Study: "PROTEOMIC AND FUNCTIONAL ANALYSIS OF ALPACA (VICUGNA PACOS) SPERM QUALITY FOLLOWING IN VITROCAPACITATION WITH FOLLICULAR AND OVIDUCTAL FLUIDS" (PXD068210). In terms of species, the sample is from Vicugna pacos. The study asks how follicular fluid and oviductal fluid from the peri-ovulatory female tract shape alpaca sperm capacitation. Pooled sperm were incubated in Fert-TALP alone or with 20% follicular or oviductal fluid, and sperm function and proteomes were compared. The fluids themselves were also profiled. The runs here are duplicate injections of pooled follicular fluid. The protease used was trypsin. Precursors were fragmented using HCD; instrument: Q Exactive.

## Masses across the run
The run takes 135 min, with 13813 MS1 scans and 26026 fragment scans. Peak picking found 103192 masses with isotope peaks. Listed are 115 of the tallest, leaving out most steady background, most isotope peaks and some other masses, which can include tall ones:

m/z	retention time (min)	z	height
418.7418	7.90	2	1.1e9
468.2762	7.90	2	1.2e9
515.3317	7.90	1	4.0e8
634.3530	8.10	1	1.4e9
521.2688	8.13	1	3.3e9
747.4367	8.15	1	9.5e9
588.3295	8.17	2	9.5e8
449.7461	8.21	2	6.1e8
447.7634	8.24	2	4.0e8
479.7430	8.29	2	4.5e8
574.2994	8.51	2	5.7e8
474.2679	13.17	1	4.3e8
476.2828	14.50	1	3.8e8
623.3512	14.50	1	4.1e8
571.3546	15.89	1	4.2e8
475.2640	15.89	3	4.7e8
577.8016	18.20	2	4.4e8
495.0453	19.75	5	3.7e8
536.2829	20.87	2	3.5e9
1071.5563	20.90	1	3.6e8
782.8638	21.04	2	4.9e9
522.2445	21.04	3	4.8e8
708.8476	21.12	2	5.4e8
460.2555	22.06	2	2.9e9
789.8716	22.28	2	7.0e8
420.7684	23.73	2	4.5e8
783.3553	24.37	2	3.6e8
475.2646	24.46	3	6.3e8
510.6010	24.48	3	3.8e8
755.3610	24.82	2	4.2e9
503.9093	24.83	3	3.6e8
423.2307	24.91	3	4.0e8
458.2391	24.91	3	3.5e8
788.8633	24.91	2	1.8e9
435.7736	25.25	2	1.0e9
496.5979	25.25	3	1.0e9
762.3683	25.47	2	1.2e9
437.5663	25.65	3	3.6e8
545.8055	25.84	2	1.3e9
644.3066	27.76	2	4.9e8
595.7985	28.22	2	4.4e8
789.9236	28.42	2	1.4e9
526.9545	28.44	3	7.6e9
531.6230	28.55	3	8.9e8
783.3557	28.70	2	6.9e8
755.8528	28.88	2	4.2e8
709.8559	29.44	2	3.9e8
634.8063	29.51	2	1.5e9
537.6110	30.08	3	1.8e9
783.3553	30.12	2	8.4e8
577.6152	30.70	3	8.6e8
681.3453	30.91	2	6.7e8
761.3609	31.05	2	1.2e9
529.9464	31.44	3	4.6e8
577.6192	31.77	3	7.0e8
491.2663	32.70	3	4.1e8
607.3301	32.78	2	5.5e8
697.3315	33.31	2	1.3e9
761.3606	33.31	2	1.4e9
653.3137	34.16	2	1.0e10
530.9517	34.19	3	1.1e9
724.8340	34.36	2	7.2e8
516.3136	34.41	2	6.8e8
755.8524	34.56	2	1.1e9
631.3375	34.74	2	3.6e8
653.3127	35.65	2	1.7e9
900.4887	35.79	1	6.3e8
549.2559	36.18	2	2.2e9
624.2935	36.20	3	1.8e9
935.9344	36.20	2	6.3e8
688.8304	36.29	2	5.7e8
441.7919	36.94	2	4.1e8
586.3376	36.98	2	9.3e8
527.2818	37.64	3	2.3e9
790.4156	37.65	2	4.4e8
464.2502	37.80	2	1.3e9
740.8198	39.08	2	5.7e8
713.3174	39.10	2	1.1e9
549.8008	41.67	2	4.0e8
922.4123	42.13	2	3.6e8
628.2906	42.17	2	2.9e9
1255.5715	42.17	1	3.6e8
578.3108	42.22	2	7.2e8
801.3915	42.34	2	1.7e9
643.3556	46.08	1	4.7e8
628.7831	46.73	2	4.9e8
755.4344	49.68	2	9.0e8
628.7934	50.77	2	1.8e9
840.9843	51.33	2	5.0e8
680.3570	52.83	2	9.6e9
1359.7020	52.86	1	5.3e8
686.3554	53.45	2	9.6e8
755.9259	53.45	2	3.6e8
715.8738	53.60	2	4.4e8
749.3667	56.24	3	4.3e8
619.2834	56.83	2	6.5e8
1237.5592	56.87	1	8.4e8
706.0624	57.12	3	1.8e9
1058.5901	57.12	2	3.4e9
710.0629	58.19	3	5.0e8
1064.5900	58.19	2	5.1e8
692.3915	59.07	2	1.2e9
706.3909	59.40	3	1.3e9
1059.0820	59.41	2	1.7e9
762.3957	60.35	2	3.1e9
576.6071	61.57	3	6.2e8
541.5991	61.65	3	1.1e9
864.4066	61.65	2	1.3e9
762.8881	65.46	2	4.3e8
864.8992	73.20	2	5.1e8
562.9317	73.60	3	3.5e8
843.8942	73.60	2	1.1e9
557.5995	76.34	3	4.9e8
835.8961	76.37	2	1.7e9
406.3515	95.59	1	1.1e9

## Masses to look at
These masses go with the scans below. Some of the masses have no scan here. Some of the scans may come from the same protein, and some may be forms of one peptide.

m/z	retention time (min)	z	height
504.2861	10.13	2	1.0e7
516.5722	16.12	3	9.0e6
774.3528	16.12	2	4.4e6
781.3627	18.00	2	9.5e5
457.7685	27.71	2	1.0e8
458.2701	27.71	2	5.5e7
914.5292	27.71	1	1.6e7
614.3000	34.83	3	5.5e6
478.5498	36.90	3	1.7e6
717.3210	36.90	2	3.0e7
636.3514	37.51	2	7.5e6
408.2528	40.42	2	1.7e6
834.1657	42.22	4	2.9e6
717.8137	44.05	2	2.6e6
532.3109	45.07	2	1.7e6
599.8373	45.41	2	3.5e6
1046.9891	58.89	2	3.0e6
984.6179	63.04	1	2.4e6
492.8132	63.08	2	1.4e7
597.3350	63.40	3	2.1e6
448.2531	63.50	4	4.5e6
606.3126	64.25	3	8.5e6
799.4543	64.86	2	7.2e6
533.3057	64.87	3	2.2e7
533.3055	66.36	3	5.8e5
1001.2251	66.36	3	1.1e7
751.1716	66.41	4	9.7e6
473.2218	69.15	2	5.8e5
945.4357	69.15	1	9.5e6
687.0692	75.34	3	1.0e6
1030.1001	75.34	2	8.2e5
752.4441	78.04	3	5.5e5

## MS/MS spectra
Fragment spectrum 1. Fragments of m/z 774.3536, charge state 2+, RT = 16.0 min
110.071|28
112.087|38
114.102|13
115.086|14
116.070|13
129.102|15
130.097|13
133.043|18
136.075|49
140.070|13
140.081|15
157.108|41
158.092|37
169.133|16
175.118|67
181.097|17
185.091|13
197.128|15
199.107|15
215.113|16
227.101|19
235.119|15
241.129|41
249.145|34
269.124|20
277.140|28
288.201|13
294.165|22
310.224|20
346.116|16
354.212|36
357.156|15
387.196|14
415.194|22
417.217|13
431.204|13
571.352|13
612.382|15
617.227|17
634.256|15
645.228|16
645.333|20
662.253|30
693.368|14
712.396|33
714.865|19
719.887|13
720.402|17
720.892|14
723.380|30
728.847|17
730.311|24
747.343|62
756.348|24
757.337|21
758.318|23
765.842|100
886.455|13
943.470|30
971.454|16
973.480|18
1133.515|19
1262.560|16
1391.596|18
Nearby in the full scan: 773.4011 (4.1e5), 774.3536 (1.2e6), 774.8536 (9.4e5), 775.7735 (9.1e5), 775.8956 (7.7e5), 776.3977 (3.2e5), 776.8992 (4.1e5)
First choice: REEC(+57.02)SIPVC(+57.02)GQGR (confident, 99%)
From: Prothrombin (F2, A0A6I9IHW6)
Peak assignments: 112.087 is R-NH3 immonium; 133.043 is C(cam) immonium; 157.108 is y1-H2O; 158.092 is y1-NH3; 175.118 is y1; 215.113 is y2-NH3; 269.124 is b2-NH3; 346.116 is internal-C(+57.02)GQ; 357.156 is internal-PVC(+57.02); 415.194 is b3; 417.217 is y4; 634.256 is a5; 645.228 is b5-NH3; 662.253 is b5; 756.348 is y7-NH3; 757.337 is b6-H2O; 758.318 is b6-NH3; 765.842 is prec-NH3++; 886.455 is y8; 971.454 is b8; 973.480 is y9; 1133.515 is y10; 1262.560 is y11; 1391.596 is y12

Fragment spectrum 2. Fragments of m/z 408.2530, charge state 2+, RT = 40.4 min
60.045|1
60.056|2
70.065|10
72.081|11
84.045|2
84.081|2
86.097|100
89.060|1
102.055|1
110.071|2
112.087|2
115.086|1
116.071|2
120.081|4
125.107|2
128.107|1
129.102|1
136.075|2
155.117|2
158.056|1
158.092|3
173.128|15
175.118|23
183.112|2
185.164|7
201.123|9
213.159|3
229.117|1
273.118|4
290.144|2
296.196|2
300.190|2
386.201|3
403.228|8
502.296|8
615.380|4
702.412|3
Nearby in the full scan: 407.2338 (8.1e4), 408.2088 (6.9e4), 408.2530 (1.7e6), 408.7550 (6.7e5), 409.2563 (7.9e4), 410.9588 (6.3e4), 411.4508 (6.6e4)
First choice: SLVLDLR (doubtful, 20%); or SVLLDLR (doubtful, 5%); or another sequence or form (leaning, 75%)
These differ by one swap of neighbours.
Peak assignments (top candidate): 60.045 is a1; 72.081 is V immonium; 86.097 is L/I immonium; 112.087 is R-NH3 immonium; 158.092 is y1-NH3; 173.128 is a2; 175.118 is y1; 183.112 is b2-H2O; 185.164 is internal-LV-CO; 201.123 is b2; 213.159 is internal-LV; 229.117 is internal-LD; 300.190 is b3; 386.201 is y3-NH3; 403.228 is y3; 615.380 is y5

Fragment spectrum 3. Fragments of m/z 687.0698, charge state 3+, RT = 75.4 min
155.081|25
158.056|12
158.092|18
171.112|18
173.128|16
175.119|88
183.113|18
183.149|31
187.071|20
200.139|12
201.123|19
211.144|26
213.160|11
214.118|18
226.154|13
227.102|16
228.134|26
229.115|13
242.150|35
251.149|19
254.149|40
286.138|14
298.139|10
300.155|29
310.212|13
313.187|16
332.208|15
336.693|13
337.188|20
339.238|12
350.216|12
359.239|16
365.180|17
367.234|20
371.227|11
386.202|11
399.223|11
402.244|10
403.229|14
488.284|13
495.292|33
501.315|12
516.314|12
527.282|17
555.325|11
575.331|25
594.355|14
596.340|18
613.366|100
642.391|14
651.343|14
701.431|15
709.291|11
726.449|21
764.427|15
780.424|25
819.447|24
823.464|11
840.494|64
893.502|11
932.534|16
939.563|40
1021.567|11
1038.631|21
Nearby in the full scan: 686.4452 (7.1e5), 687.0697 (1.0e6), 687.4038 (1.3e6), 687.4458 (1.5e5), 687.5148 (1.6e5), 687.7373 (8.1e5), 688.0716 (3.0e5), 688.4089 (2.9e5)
First choice: IGEVQPGVLQVVNLPIVER (confident, 99%)
From: Prothrombin (F2, A0A6I9IHW6)
Peak assignments: 155.081 is internal-PG; 158.092 is y1-NH3; 171.112 is b2; 175.119 is y1; 183.149 is internal-LP-CO; 187.071 is internal-GE; 200.139 is internal-VQ-CO; 211.144 is internal-LP; 213.160 is internal-VL; 214.118 is internal-VN; 228.134 is internal-VQ; 242.150 is internal-LQ; 254.149 is internal-PGV; 286.138 is internal-GEV; 300.155 is b3; 310.212 is internal-PIV; 313.187 is internal-VVN; 367.234 is internal-PGVL; 371.227 is a4; 386.202 is y3-NH3; 399.223 is b4; 403.229 is y3; 495.292 is internal-PGVLQ; 516.314 is y4; 527.282 is b5; 575.331 is y10-NH3++; 596.340 is y5-NH3; 613.366 is y5; 726.449 is y6; 780.424 is b8; 823.464 is y7-NH3; 840.494 is y7; 893.502 is b9; 939.563 is y8; 1021.567 is b10; 1038.631 is y9

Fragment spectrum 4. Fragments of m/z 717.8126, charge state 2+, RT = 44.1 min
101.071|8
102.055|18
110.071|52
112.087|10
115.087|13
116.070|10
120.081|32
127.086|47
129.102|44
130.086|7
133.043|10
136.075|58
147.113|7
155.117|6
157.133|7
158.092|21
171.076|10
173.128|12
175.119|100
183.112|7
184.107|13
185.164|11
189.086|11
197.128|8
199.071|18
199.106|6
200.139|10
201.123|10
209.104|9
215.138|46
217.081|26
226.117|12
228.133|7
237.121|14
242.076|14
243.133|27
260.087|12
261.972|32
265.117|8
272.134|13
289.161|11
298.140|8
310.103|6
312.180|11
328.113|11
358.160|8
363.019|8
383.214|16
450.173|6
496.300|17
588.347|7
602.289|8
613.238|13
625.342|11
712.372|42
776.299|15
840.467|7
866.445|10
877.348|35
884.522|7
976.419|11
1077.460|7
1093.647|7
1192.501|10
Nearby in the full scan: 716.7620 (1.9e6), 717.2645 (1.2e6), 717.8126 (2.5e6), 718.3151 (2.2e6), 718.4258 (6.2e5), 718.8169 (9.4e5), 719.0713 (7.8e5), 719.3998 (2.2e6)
First choice: LEDTVTYYC(+57.02)N(+0.98)R (confident, 98%)
From: Complement factor B (CFB, A0A6I9ILQ5)
Peak assignments: 102.055 is E immonium; 112.087 is R-NH3 immonium; 133.043 is C(cam) immonium; 136.075 is Y immonium; 158.092 is y1-NH3; 175.119 is y1; 215.138 is a2; 243.133 is b2; 272.134 is y2-H2O; 358.160 is b3; 450.173 is y3; 613.238 is y4; 776.299 is y5; 877.348 is y6; 976.419 is y7; 1077.460 is y8; 1192.501 is y9

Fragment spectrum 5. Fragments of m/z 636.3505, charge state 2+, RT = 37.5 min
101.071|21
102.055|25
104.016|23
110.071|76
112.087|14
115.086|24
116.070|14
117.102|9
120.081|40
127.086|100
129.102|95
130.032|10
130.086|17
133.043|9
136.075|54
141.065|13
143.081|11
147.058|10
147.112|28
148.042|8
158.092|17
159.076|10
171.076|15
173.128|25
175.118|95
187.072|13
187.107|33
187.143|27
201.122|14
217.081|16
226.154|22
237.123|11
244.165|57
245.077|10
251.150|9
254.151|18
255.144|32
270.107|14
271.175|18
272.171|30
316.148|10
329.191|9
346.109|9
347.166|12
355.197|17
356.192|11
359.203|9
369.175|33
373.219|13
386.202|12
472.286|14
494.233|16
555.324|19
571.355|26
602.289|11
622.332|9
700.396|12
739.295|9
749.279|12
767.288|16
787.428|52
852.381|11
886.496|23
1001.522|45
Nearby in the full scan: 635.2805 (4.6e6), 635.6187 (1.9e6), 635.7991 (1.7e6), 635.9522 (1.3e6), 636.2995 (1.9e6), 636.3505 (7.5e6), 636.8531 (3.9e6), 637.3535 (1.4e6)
First choice: VK(+43.01)DVSEVVTPR (tentative, 50%); or (+43.01)-VKDVSEVVTPR (tentative, 40%)
The peaks do not settle the modification site.
From: Complement factor B (CFB, A0A6I9ILQ5)
Peak assignments (top candidate): 102.055 is E immonium; 112.087 is R-NH3 immonium; 158.092 is y1-NH3; 175.118 is y1; 254.151 is b2-NH3; 255.144 is y2-NH3; 271.175 is b2; 272.171 is y2; 316.148 is internal-VSE; 356.192 is y3-NH3; 369.175 is b3-NH3; 373.219 is y3; 386.202 is b3; 472.286 is y4; 571.355 is y5; 700.396 is y6; 787.428 is y7; 886.496 is y8; 1001.522 is y9

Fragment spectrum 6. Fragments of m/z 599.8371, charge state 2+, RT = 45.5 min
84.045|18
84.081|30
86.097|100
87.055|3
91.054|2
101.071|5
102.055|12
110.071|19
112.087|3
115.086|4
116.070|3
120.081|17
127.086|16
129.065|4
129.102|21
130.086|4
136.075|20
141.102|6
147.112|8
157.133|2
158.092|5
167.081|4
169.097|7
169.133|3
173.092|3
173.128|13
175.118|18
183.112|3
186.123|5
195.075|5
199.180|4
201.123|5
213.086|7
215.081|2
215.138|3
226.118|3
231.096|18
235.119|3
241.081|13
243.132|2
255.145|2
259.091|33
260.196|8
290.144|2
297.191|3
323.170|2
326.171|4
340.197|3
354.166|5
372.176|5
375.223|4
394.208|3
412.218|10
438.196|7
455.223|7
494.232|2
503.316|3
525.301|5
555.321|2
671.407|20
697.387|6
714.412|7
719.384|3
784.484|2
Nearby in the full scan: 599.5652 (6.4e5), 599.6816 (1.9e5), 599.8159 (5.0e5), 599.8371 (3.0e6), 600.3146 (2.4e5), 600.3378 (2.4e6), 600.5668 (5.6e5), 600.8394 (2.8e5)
First choice: EELLPAK(+43.01)DIK (fairly confident, 85%); or another sequence or form (doubtful, 15%)
From: Complement factor B (CFB, A0A6I9ILQ5)
Peak assignments: 84.045 is E-H2O immonium; 84.081 is K-NH3 immonium; 86.097 is L/I immonium; 102.055 is a1; 129.102 is y1-H2O; 130.086 is y1-NH3; 147.112 is y1; 231.096 is a2; 241.081 is b2-H2O; 259.091 is b2; 260.196 is y2; 340.197 is internal-PAK(+43.01); 354.166 is b3-H2O; 372.176 is b3; 375.223 is y3; 455.223 is internal-PAK(+43.01)D; 697.387 is y6-NH3; 714.412 is y6

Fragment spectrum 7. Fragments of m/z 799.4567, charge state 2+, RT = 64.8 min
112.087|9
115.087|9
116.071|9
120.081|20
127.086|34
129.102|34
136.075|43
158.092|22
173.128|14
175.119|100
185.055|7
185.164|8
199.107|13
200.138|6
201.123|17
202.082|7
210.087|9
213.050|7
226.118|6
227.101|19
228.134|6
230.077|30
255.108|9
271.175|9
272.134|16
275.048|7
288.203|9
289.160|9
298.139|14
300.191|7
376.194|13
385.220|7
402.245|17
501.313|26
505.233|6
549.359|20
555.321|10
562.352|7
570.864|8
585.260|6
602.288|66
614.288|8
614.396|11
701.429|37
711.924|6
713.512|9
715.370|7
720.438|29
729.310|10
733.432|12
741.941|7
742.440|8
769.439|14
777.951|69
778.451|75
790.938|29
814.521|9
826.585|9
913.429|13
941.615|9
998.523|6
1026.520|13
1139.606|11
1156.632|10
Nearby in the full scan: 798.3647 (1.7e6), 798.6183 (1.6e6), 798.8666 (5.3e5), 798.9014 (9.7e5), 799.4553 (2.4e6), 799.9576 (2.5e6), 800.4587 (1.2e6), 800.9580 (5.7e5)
First choice: DNLDRDIALLK(+43.01)LR (fairly confident, 90%)
From: Prothrombin (F2, A0A6I9IHW6)
Peak assignments: 112.087 is R-NH3 immonium; 158.092 is y1-NH3; 175.119 is y1; 202.082 is a2; 213.050 is b2-NH3; 230.077 is b2; 271.175 is y2-NH3; 288.203 is y2; 385.220 is internal-LDR; 562.352 is y9-NH3++; 570.864 is y9++; 614.288 is b5; 729.310 is b6; 733.432 is y12-NH3++; 741.941 is y12++; 742.440 is y12++ 13C; 790.938 is prec-NH3++; 913.429 is b8; 998.523 is a9; 1026.520 is b9; 1139.606 is b10

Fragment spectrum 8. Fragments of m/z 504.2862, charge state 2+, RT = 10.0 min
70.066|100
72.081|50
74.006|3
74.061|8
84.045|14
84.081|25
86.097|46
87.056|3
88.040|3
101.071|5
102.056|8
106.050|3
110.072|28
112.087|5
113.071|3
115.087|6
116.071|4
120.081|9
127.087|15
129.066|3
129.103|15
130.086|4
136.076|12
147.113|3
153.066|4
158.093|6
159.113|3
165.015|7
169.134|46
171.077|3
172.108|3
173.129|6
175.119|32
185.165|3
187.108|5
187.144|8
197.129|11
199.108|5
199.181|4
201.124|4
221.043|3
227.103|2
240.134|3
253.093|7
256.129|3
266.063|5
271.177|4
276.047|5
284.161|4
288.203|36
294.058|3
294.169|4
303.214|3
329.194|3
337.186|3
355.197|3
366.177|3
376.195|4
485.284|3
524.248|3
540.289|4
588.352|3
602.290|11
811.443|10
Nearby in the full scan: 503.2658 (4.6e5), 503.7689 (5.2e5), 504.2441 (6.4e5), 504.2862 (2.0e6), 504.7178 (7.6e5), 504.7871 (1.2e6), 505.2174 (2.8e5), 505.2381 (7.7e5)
First choice: PVSAIHDIR (confident, 98%)
From: Complement factor B (CFB, A0A6I9ILQ5)
Peak assignments: 70.066 is P immonium; 72.081 is V immonium; 86.097 is L/I immonium; 88.040 is D immonium; 110.072 is H immonium; 112.087 is R-NH3 immonium; 158.093 is y1-NH3; 159.113 is internal-VS-CO; 169.134 is a2; 175.119 is y1; 187.108 is internal-VS; 197.129 is b2; 253.093 is internal-HD; 271.177 is y2-NH3; 284.161 is b3; 288.203 is y2; 294.169 is b6-H2O++; 337.186 is b4-H2O; 355.197 is b4; 366.177 is internal-IHD; 540.289 is y4; 811.443 is y7

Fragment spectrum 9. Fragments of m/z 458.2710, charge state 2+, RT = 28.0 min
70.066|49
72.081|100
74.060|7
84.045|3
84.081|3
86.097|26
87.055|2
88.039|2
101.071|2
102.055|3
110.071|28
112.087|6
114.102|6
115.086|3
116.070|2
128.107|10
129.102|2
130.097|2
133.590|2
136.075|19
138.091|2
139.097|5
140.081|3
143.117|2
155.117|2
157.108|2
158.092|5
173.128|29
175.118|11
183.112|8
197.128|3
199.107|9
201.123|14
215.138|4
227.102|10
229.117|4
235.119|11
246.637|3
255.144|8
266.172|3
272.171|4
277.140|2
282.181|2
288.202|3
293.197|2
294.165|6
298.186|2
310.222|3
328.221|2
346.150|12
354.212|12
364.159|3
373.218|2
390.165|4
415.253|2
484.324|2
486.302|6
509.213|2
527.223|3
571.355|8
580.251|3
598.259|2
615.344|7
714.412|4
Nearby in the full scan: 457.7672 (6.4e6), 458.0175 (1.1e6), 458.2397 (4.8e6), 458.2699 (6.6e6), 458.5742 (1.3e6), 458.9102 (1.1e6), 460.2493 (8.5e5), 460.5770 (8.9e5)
First choice: VTVELTPR with an M+1 precursor (confident, 99%)
From: Prothrombin (F2, A0A6I9IHW6)
Peak assignments: 70.066 is P immonium; 72.081 is V immonium; 74.060 is T immonium; 84.045 is E-H2O immonium; 86.097 is L/I immonium; 102.055 is E immonium; 112.087 is R-NH3 immonium; 157.108 is y1-H2O; 158.092 is y1-NH3; 173.128 is a2; 175.118 is y1; 183.112 is b2-H2O; 197.128 is internal-LT-H2O; 199.107 is internal-TP; 201.123 is b2; 215.138 is internal-LT; 229.117 is internal-VE; 255.144 is y2-NH3; 272.171 is y2; 282.181 is b3-H2O; 373.218 is y3; 486.302 is y4; 615.344 is y5; 714.412 is y6

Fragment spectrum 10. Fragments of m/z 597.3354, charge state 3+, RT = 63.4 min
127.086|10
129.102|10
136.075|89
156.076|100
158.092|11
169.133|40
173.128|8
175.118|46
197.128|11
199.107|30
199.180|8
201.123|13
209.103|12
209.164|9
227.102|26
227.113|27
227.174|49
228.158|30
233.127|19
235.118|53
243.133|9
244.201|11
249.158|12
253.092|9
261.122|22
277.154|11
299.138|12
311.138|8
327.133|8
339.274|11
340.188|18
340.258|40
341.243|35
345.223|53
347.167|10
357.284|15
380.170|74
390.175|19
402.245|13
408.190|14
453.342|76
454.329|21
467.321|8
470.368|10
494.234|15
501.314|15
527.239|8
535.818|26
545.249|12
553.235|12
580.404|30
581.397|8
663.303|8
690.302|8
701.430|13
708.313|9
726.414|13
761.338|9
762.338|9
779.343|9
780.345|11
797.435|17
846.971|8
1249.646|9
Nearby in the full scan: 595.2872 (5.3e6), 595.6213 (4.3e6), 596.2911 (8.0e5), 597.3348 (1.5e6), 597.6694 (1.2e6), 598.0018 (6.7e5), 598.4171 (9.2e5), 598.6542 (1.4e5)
First choice: PVSAIHDIRDLLDIGR (tentative, 60%); or another sequence or form (tentative, 40%)
From: Complement factor B (CFB, A0A6I9ILQ5), if the peptide is right
Peak assignments: 158.092 is y1-NH3; 169.133 is a2; 175.118 is y1; 197.128 is b2; 345.223 is y3; 535.818 is y9++; 797.435 is y14++; 846.971 is y15++

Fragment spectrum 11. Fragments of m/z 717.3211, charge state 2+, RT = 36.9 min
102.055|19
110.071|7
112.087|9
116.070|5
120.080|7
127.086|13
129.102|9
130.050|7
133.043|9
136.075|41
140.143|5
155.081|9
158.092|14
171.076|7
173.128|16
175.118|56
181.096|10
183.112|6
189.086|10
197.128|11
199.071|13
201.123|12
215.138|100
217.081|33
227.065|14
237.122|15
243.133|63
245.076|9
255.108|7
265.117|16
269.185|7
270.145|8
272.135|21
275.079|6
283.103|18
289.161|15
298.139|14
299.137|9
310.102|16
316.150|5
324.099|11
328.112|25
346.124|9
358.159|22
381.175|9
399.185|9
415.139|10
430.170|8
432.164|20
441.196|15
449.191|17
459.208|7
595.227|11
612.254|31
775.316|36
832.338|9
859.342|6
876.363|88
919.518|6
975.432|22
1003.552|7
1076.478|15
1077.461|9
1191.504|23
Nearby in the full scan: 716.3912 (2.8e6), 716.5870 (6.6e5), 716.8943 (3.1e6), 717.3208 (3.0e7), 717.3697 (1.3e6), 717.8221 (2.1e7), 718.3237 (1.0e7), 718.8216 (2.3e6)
Compared with scan 4, this peptide measures about 0.98 Da lighter. Shared peaks include scan 4's b2, b3 and y1. Shifted by that mass: that scan's y3 to 449.191, y4 to 612.254, y5 to 775.316, y6 to 876.363, y7 to 975.432.
First choice: LEDTVTYYC(+57.02)NR (confident, 99%)
From: Complement factor B (CFB, A0A6I9ILQ5)
Peak assignments: 102.055 is E immonium; 112.087 is R-NH3 immonium; 133.043 is C(cam) immonium; 136.075 is Y immonium; 158.092 is y1-NH3; 173.128 is internal-TV-CO; 175.118 is y1; 183.112 is internal-TV-H2O; 189.086 is internal-DT-CO; 199.071 is internal-DT-H2O; 201.123 is internal-TV; 215.138 is a2; 217.081 is internal-DT; 227.065 is internal-ED-H2O; 237.122 is internal-TY-CO; 243.133 is b2; 245.076 is internal-ED; 265.117 is internal-TY; 272.135 is y2-NH3; 275.079 is internal-C(+57.02)N; 289.161 is y2; 298.139 is internal-DTV-H2O; 316.150 is internal-DTV; 324.099 is internal-YC(+57.02); 328.112 is internal-EDT-H2O; 346.124 is internal-EDT; 358.159 is b3; 430.170 is y6-NH3++; 432.164 is y3-NH3; 441.196 is b4-H2O; 449.191 is y3; 459.208 is b4; 595.227 is y4-NH3; 612.254 is y4; 775.316 is y5; 859.342 is y6-NH3; 876.363 is y6; 975.432 is y7; 1076.478 is y8; 1191.504 is y9

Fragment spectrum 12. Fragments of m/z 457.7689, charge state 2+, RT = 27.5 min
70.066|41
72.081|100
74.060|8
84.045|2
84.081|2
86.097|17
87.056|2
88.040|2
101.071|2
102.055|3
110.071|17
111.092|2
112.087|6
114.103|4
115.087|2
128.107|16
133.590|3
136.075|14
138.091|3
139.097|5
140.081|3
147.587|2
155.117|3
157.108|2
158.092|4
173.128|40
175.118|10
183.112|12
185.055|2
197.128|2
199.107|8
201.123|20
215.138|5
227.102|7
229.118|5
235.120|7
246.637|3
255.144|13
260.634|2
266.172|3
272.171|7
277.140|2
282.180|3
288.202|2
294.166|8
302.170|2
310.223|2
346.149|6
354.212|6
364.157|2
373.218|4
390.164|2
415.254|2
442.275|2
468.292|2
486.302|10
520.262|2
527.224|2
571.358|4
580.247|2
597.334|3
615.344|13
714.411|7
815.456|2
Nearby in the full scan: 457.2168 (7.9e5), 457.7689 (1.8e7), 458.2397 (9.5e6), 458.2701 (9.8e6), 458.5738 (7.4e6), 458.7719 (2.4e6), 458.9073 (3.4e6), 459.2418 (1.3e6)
First choice: VTVELTPR (confident, 99%)
From: Prothrombin (F2, A0A6I9IHW6)
Peak assignments: 70.066 is P immonium; 72.081 is V immonium; 74.060 is T immonium; 84.045 is E-H2O immonium; 86.097 is L/I immonium; 102.055 is E immonium; 112.087 is R-NH3 immonium; 157.108 is y1-H2O; 158.092 is y1-NH3; 173.128 is a2; 175.118 is y1; 183.112 is b2-H2O; 197.128 is internal-LT-H2O; 199.107 is internal-TP; 201.123 is b2; 215.138 is internal-LT; 229.118 is internal-VE; 255.144 is y2-NH3; 272.171 is y2; 282.180 is b3-H2O; 373.218 is y3; 468.292 is y4-H2O; 486.302 is y4; 597.334 is y5-H2O; 615.344 is y5; 714.411 is y6; 815.456 is y7

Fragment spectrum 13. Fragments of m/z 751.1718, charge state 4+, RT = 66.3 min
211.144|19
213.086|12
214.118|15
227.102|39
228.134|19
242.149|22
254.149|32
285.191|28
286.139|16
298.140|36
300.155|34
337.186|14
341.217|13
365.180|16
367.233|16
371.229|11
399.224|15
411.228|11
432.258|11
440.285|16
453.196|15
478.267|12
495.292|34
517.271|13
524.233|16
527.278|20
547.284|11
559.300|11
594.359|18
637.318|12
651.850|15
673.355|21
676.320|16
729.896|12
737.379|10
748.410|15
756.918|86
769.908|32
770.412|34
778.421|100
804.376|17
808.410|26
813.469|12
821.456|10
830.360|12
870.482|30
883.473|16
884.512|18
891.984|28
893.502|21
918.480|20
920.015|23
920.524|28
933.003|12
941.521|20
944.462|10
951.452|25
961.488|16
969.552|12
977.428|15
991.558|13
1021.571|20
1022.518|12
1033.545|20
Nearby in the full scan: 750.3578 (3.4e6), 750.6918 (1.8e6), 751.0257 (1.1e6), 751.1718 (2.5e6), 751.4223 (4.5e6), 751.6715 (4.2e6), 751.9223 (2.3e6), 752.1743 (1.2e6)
First choice: IGEVQPGVLQVVNLPIVERPVC(+57.02)K(+43.01)ASTR (doubtful, 35%); or another sequence or form (leaning, 65%)
From: Prothrombin (F2, A0A6I9IHW6), if the peptide is right
Peak assignments: 254.149 is internal-PGV; 286.139 is internal-GEV; 300.155 is b3; 341.217 is internal-VLQ; 367.233 is internal-PGVL; 371.229 is a4; 399.224 is b4; 440.285 is internal-VLQV; 495.292 is internal-PGVLQ; 527.278 is b5; 559.300 is y9++; 594.359 is internal-PGVLQV; 673.355 is y11++; 729.896 is y12++; 769.908 is y13-NH3++; 770.412 is y13-NH3++ 13C; 778.421 is y13++; 883.473 is y15-NH3++; 891.984 is y15++; 893.502 is b9; 933.003 is y16-NH3++; 941.521 is y16++; 944.462 is y8-NH3; 961.488 is y8; 1021.571 is b10

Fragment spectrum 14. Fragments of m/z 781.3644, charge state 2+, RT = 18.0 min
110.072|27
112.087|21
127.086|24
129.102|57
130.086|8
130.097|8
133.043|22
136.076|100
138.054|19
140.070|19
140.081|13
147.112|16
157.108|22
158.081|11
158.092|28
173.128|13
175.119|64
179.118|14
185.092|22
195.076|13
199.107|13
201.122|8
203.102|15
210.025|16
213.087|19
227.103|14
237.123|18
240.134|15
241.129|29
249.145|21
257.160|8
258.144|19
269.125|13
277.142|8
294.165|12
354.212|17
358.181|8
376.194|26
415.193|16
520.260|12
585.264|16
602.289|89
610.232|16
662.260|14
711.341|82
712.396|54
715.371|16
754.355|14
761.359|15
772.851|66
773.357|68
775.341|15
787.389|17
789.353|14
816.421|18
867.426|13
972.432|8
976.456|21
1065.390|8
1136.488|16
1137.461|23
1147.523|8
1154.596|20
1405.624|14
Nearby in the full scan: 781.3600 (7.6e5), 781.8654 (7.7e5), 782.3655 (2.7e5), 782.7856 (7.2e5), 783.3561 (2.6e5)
First choice: REEC(+71.04)SIPVC(+57.02)GQGR (tentative, 40%); or another sequence or form (tentative, 60%)
From: Prothrombin (F2, A0A6I9IHW6), if the peptide is right
Peak assignments: 112.087 is R-NH3 immonium; 133.043 is C(cam) immonium; 157.108 is y1-H2O; 158.092 is y1-NH3; 175.119 is y1; 269.125 is b2-NH3; 415.193 is b3; 761.359 is a6; 772.851 is prec-NH3++; 773.357 is y7; 789.353 is b6; 1147.523 is y10; 1405.624 is y12

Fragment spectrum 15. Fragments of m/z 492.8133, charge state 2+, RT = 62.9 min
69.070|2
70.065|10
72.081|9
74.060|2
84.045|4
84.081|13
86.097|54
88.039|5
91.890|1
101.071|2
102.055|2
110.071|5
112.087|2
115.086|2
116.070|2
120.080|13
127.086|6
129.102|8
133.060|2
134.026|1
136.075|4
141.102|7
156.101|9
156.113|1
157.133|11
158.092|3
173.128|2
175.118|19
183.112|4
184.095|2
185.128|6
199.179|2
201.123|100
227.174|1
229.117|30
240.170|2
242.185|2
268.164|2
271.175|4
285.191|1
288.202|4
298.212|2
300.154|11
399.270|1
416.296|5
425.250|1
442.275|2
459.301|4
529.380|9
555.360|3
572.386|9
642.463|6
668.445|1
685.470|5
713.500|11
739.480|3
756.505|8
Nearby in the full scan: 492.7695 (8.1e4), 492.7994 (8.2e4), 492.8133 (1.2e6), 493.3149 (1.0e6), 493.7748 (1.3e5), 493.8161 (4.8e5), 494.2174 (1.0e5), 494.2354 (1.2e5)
First choice: DIALLK(+43.01)LR (fairly confident, 85%); or another sequence or form (doubtful, 15%)
From: Prothrombin (F2, A0A6I9IHW6)
Peak assignments: 86.097 is L/I immonium; 88.039 is a1; 112.087 is R-NH3 immonium; 157.133 is internal-IA-CO; 158.092 is y1-NH3; 175.118 is y1; 185.128 is internal-IA; 199.179 is internal-LL-CO; 201.123 is a2; 227.174 is internal-LL; 229.117 is b2; 271.175 is y2-NH3; 285.191 is internal-LK(+43.01); 288.202 is y2; 298.212 is internal-IAL; 300.154 is b3; 442.275 is y3-NH3; 459.301 is y3; 555.360 is y4-NH3; 572.386 is y4; 668.445 is y5-NH3; 685.470 is y5; 739.480 is y6-NH3; 756.505 is y6

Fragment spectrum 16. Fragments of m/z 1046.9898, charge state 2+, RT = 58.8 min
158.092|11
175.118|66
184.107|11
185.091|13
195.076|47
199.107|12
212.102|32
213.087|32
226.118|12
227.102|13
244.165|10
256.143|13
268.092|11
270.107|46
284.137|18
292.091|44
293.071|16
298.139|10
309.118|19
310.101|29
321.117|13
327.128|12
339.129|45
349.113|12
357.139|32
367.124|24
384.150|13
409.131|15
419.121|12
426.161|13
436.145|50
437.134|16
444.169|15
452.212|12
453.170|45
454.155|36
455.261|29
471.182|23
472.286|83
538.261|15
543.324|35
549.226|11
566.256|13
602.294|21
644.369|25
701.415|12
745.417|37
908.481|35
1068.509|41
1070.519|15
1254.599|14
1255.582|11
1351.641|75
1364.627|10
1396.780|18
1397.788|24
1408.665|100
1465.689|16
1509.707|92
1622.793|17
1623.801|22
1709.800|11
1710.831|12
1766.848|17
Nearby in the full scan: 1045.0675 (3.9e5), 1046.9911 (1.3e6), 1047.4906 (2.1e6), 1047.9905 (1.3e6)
First choice: NPDGSITGPWC(+57.02)YTTAPTVR (confident, 99%)
From: Prothrombin (F2, A0A6I9IHW6)
Peak assignments: 158.092 is y1-NH3; 175.118 is y1; 184.107 is a2; 185.091 is internal-PD-CO; 195.076 is b2-NH3; 199.107 is internal-PT; 212.102 is b2; 213.087 is internal-PD; 256.143 is internal-PW-CO; 270.107 is internal-PDG; 284.137 is internal-PW; 309.118 is b3-H2O; 310.101 is b3-NH3; 327.128 is b3; 357.139 is internal-PDGS; 367.124 is b4-NH3; 384.150 is b4; 444.169 is internal-PWC(+57.02); 453.170 is b5-H2O; 454.155 is b5-NH3; 455.261 is y4-NH3; 471.182 is b5; 472.286 is y4; 543.324 is y5; 566.256 is b6-H2O; 644.369 is y6; 745.417 is y7; 908.481 is y8; 1068.509 is y9; 1254.599 is y10; 1351.641 is y11; 1408.665 is y12; 1509.707 is y13; 1622.793 is y14; 1623.801 is y14 13C; 1766.848 is y16

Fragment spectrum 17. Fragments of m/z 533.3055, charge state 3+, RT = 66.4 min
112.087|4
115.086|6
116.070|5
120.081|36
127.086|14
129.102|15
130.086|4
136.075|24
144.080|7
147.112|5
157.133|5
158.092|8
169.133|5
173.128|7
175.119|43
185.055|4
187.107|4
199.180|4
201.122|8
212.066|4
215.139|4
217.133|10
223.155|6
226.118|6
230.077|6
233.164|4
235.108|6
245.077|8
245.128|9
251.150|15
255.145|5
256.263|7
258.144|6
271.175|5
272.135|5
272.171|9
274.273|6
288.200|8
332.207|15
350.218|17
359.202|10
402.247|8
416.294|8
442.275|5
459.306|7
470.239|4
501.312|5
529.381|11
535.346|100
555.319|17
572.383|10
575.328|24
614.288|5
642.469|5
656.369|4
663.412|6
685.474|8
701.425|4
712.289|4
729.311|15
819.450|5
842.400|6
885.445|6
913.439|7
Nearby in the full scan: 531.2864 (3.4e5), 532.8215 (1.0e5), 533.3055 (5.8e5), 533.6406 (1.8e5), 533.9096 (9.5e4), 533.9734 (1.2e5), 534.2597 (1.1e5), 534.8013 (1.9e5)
The same neutral mass as scan 7, at another charge, but 2 min later. Shared peaks include that scan's b2, b5, b6, b8, y1 and y2.
First choice: DNLDRDIALLK(+43.01)LR (fairly confident, 90%)
From: Prothrombin (F2, A0A6I9IHW6)
Peak assignments: 112.087 is R-NH3 immonium; 158.092 is y1-NH3; 175.119 is y1; 212.066 is b2-H2O; 230.077 is b2; 271.175 is y2-NH3; 288.200 is y2; 442.275 is y3-NH3; 459.306 is y3; 572.383 is y4; 614.288 is b5; 685.474 is y5; 712.289 is b6-NH3; 729.311 is b6; 842.400 is b7; 885.445 is a8; 913.439 is b8

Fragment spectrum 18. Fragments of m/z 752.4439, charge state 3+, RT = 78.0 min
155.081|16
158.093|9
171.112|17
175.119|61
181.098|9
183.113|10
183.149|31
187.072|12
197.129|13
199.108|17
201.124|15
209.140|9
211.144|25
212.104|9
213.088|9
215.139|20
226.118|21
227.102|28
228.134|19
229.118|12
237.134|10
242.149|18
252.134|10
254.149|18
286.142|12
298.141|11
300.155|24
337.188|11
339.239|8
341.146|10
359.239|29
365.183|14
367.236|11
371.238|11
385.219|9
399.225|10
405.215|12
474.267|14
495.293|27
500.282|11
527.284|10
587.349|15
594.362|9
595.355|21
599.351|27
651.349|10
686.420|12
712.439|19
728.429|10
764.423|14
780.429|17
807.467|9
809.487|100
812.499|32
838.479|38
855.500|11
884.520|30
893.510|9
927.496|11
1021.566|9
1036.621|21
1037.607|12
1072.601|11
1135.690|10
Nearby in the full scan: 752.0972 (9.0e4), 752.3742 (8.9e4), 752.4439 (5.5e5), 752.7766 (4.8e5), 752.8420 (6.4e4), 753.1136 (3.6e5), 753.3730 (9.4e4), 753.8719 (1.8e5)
Relative to scan 3, the neutral mass is about 196.12 Da heavier. Shared peaks include that scan's b2, b3, b4, b5, b8, b9 and b10. Shifted by that mass: scan 3's y1 to 371.238 (y3 here), y3 to 599.351 (y5 here), y4 to 712.439 (y6 here), y5 to 809.487 (y7 here), y7 to 1036.621 (y9 here).
First choice: IGEVQPGVLQVVNLPIVERPV (confident, 99%)
From: Prothrombin (F2, A0A6I9IHW6)
Peak assignments: 171.112 is b2; 197.129 is y2-H2O; 215.139 is y2; 254.149 is internal-PGV; 286.142 is internal-GEV; 300.155 is b3; 367.236 is internal-PGVL; 371.238 is y3; 385.219 is internal-VER; 399.225 is b4; 495.293 is internal-PGVLQ; 500.282 is y4; 527.284 is b5; 594.362 is internal-PGVLQV; 595.355 is internal-PIVER; 599.351 is y5; 712.439 is y6; 780.429 is b8; 809.487 is y7; 893.510 is b9; 1021.566 is b10; 1036.621 is y9; 1135.690 is y10

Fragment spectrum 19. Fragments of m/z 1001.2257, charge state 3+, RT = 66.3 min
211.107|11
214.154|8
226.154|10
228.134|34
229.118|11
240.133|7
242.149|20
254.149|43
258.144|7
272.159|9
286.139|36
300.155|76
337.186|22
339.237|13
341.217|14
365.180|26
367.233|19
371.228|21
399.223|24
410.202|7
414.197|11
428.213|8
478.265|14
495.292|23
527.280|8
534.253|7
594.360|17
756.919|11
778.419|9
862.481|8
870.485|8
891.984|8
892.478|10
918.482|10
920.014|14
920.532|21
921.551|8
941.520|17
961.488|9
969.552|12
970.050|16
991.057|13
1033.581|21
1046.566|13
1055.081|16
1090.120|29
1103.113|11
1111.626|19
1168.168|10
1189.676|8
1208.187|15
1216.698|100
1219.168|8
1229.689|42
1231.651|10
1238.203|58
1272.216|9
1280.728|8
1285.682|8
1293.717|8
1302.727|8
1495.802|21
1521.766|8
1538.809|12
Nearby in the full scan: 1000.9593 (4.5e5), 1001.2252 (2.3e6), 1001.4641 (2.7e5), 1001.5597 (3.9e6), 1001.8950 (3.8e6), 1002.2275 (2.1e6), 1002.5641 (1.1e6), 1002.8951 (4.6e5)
First choice: IGEVQPGVLQVVNLPIVERPVC(+57.02)K(+43.01)ASTR (doubtful, 30%); or another sequence or form (leaning, 70%)
From: Prothrombin (F2, A0A6I9IHW6), if the peptide is right
Peak assignments: 254.149 is internal-PGV; 272.159 is a3; 286.139 is internal-GEV; 300.155 is b3; 341.217 is internal-VLQ; 367.233 is internal-PGVL; 371.228 is a4; 399.223 is b4; 414.197 is internal-GEVQ; 495.292 is internal-PGVLQ; 527.280 is b5; 594.360 is internal-PGVLQV; 778.419 is y13++; 891.984 is y15++; 892.478 is y15++ 13C; 941.520 is y16++; 961.488 is y8; 991.057 is y17++; 1046.566 is y18-NH3++; 1055.081 is y18++; 1103.113 is y19-NH3++; 1111.626 is y19++; 1189.676 is y21++; 1229.689 is y22-NH3++; 1238.203 is y22++; 1293.717 is y23-NH3++; 1538.809 is y13-NH3

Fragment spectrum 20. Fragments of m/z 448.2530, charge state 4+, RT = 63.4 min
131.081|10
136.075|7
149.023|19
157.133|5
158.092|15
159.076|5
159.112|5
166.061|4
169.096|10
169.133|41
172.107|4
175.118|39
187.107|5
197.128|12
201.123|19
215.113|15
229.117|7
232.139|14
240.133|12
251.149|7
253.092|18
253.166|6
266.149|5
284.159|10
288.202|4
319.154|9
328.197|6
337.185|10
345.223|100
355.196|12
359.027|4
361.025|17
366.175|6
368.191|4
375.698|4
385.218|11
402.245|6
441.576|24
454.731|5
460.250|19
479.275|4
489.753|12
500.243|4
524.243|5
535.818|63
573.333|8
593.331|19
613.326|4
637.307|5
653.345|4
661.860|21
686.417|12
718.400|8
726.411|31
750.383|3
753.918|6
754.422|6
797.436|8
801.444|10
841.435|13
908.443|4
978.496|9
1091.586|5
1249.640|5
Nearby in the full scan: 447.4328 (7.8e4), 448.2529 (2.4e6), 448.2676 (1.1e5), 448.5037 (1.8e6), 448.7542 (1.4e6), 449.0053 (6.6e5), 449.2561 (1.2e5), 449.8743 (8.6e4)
Against scan 8, the neutral mass is about 782.43 Da heavier. The peaks in common include scan 8's b2, b3, b4 and y1.
First choice: PVSAIHDIRDLLDIGR (confident, 99%)
From: Complement factor B (CFB, A0A6I9ILQ5)
Peak assignments: 131.081 is internal-SA-CO; 158.092 is y1-NH3; 159.076 is internal-SA; 159.112 is internal-VS-CO; 169.096 is internal-VS-H2O; 169.133 is a2; 175.118 is y1; 187.107 is internal-VS; 197.128 is b2; 201.123 is internal-DI-CO; 215.113 is y2-NH3; 229.117 is internal-DI; 232.139 is y2; 251.149 is internal-IH; 253.092 is internal-HD; 266.149 is b3-H2O; 284.159 is b3; 328.197 is y3-NH3; 337.185 is b4-H2O; 345.223 is y3; 355.196 is b4; 366.175 is internal-IHD; 385.218 is internal-DIR; 441.576 is y11+++; 460.250 is y4; 479.275 is y8++; 500.243 is internal-DIRD; 535.818 is y9++; 573.333 is y5; 593.331 is y10++; 653.345 is y11-NH3++; 661.860 is y11++; 686.417 is y6; 718.400 is y12++; 753.918 is y13++; 754.422 is y13++ 13C; 797.436 is y14++; 801.444 is y7

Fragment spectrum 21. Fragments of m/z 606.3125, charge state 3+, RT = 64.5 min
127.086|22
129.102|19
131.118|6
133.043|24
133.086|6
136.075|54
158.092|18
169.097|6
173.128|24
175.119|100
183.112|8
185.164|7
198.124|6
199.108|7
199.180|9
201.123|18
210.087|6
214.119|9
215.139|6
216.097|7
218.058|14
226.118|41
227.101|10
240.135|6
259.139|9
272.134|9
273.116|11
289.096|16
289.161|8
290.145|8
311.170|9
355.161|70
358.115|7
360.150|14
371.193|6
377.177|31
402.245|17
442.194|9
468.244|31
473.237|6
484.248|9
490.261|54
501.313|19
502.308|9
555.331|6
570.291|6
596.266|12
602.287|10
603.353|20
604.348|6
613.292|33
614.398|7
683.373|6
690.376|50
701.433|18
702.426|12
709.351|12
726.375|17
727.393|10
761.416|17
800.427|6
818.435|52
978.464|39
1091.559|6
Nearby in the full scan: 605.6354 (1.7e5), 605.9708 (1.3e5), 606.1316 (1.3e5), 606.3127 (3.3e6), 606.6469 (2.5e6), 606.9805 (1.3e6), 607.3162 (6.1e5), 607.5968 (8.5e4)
First choice: (+43.01)-KSPQELLC(+57.02)GASLISDR (tentative, 45%); or K(+43.01)SPQELLC(+57.02)GASLISDR (tentative, 40%); or another sequence or form (doubtful, 15%)
The peaks do not settle the modification site.
From: Prothrombin (F2, A0A6I9IHW6)
Peak assignments (top candidate): 133.043 is C(cam) immonium; 158.092 is y1-NH3; 173.128 is internal-SL-CO; 175.119 is y1; 183.112 is internal-SL-H2O; 198.124 is internal-PQ-CO; 201.123 is internal-SL; 216.097 is internal-GAS; 218.058 is internal-C(+57.02)G; 226.118 is internal-PQ; 259.139 is b2; 272.134 is y2-H2O; 273.116 is y2-NH3; 289.096 is internal-C(+57.02)GA; 290.145 is y2; 355.161 is internal-PQE; 360.150 is y3-NH3; 371.193 is internal-QEL; 377.177 is y3; 442.194 is internal-SPQE; 468.244 is internal-PQEL; 473.237 is y4-NH3; 484.248 is b4; 490.261 is y4; 596.266 is b5-NH3; 613.292 is b5; 690.376 is y6; 709.351 is b6-NH3; 726.375 is b6; 761.416 is y7; 800.427 is y8-H2O; 818.435 is y8; 978.464 is y9

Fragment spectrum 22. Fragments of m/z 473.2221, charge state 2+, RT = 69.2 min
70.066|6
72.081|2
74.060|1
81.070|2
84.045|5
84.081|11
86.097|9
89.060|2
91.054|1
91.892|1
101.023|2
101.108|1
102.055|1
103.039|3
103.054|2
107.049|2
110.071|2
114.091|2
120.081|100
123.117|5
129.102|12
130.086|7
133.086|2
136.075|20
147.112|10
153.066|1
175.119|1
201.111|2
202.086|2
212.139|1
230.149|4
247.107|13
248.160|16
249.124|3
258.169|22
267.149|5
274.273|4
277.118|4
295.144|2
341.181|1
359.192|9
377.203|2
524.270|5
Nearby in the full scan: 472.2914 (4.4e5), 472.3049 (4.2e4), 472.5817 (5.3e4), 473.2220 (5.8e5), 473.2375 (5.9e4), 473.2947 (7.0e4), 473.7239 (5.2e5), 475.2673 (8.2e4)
First choice: (-17.03)-QYFFETK (confident, 99%)
From: Beta-nerve growth factor (NGF, A0A6I9II97)
Peak assignments: 74.060 is T immonium; 84.045 is a1; 84.081 is K-NH3 immonium; 101.108 is K immonium; 102.055 is E immonium; 120.081 is F immonium; 129.102 is y1-H2O; 130.086 is y1-NH3; 136.075 is Y immonium; 147.112 is y1; 230.149 is y2-H2O; 247.107 is a2; 248.160 is y2; 249.124 is internal-FE-CO; 267.149 is internal-FF-CO; 277.118 is internal-FE; 295.144 is internal-FF; 359.192 is y3-H2O; 377.203 is y3; 524.270 is y4

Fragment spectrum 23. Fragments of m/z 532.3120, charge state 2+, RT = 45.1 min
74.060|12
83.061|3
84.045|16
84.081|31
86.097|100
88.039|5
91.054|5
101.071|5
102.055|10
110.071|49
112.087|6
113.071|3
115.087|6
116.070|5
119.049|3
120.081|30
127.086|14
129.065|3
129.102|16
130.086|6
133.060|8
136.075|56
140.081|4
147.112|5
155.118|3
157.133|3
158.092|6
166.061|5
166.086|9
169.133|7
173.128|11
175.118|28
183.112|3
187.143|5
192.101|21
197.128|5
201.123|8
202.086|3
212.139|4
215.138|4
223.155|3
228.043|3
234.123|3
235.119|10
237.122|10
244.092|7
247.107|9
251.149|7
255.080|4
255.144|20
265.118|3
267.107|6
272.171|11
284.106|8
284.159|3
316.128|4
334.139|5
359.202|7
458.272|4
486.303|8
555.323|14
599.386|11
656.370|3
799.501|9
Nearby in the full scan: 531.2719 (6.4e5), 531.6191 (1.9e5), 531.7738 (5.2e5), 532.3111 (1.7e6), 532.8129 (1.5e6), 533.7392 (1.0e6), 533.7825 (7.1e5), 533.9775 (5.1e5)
First choice: YTSILTLPR (confident, 99%)
From: receptor protein-tyrosine kinase (CSF1R, A0A6I9I7K3)
Peak assignments: 74.060 is T immonium; 86.097 is L/I immonium; 112.087 is R-NH3 immonium; 136.075 is Y immonium; 158.092 is y1-NH3; 175.118 is y1; 237.122 is a2; 247.107 is b2-H2O; 255.144 is y2-NH3; 265.118 is b2; 272.171 is y2; 334.139 is b3-H2O; 486.303 is y4; 599.386 is y5; 799.501 is y7

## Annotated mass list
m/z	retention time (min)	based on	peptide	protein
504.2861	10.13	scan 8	PVSAIHDIR	CFB
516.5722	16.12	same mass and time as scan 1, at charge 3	REEC(+57.02)SIPVC(+57.02)GQGR	Prothrombin (A0A6I9IHW6)
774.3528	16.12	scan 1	REEC(+57.02)SIPVC(+57.02)GQGR	Prothrombin (A0A6I9IHW6)
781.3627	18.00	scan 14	REEC(+71.04)SIPVC(+57.02)GQGR (only a guess)	Prothrombin (A0A6I9IHW6), if the peptide is right
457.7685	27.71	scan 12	VTVELTPR	Prothrombin (A0A6I9IHW6)
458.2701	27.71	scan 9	VTVELTPR with an M+1 precursor	Prothrombin (A0A6I9IHW6)
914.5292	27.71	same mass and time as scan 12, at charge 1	VTVELTPR	Prothrombin (A0A6I9IHW6)
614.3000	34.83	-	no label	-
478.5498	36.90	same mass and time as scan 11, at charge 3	LEDTVTYYC(+57.02)NR	CFB
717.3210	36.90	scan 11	LEDTVTYYC(+57.02)NR	CFB
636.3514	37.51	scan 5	VK(+43.01)DVSEVVTPR (site uncertain)	CFB
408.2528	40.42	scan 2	SLVLDLR (only a guess)	-
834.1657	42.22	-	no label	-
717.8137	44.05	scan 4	LEDTVTYYC(+57.02)N(+0.98)R	CFB
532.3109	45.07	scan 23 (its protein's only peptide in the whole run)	YTSILTLPR	CSF1R (rests on one peptide)
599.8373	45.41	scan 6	EELLPAK(+43.01)DIK	CFB
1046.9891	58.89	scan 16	NPDGSITGPWC(+57.02)YTTAPTVR	Prothrombin (A0A6I9IHW6)
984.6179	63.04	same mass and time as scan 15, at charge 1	DIALLK(+43.01)LR	Prothrombin (A0A6I9IHW6)
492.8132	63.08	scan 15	DIALLK(+43.01)LR	Prothrombin (A0A6I9IHW6)
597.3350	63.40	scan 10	PVSAIHDIRDLLDIGR (uncertain)	CFB, if the peptide is right
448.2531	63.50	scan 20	PVSAIHDIRDLLDIGR	CFB
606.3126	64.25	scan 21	(+43.01)-KSPQELLC(+57.02)GASLISDR (site uncertain)	Prothrombin (A0A6I9IHW6)
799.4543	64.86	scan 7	DNLDRDIALLK(+43.01)LR	Prothrombin (A0A6I9IHW6)
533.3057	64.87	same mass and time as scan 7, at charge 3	DNLDRDIALLK(+43.01)LR	Prothrombin (A0A6I9IHW6)
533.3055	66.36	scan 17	DNLDRDIALLK(+43.01)LR	Prothrombin (A0A6I9IHW6)
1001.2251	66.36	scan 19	IGEVQPGVLQVVNLPIVERPVC(+57.02)K(+43.01)ASTR (only a guess)	Prothrombin (A0A6I9IHW6), if the peptide is right
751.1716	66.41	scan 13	IGEVQPGVLQVVNLPIVERPVC(+57.02)K(+43.01)ASTR (only a guess)	Prothrombin (A0A6I9IHW6), if the peptide is right
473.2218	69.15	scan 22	(-17.03)-QYFFETK	NGF
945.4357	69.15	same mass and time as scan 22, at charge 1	(-17.03)-QYFFETK	NGF
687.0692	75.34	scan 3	IGEVQPGVLQVVNLPIVER	Prothrombin (A0A6I9IHW6)
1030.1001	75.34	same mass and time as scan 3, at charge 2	IGEVQPGVLQVVNLPIVER	Prothrombin (A0A6I9IHW6)
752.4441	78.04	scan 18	IGEVQPGVLQVVNLPIVERPV	Prothrombin (A0A6I9IHW6)

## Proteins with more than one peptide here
- Scans 1, 3, 7, 9, 12, 15, 16, 17, 18 and 21: 8 peptides of Prothrombin (F2, A0A6I9IHW6). These scans cover residues 160-199, 385-400, 458-470 and 516-536 of its 623 residues. Scans 13, 14 and 19 may belong here too.
- Scans 4, 5, 6, 8, 11 and 20: 5 peptides of Complement factor B (CFB, A0A6I9ILQ5). These scans cover residues 183-193, 398-413, 620-629 and 671-681 of its 763 residues. Scan 10 may belong here too.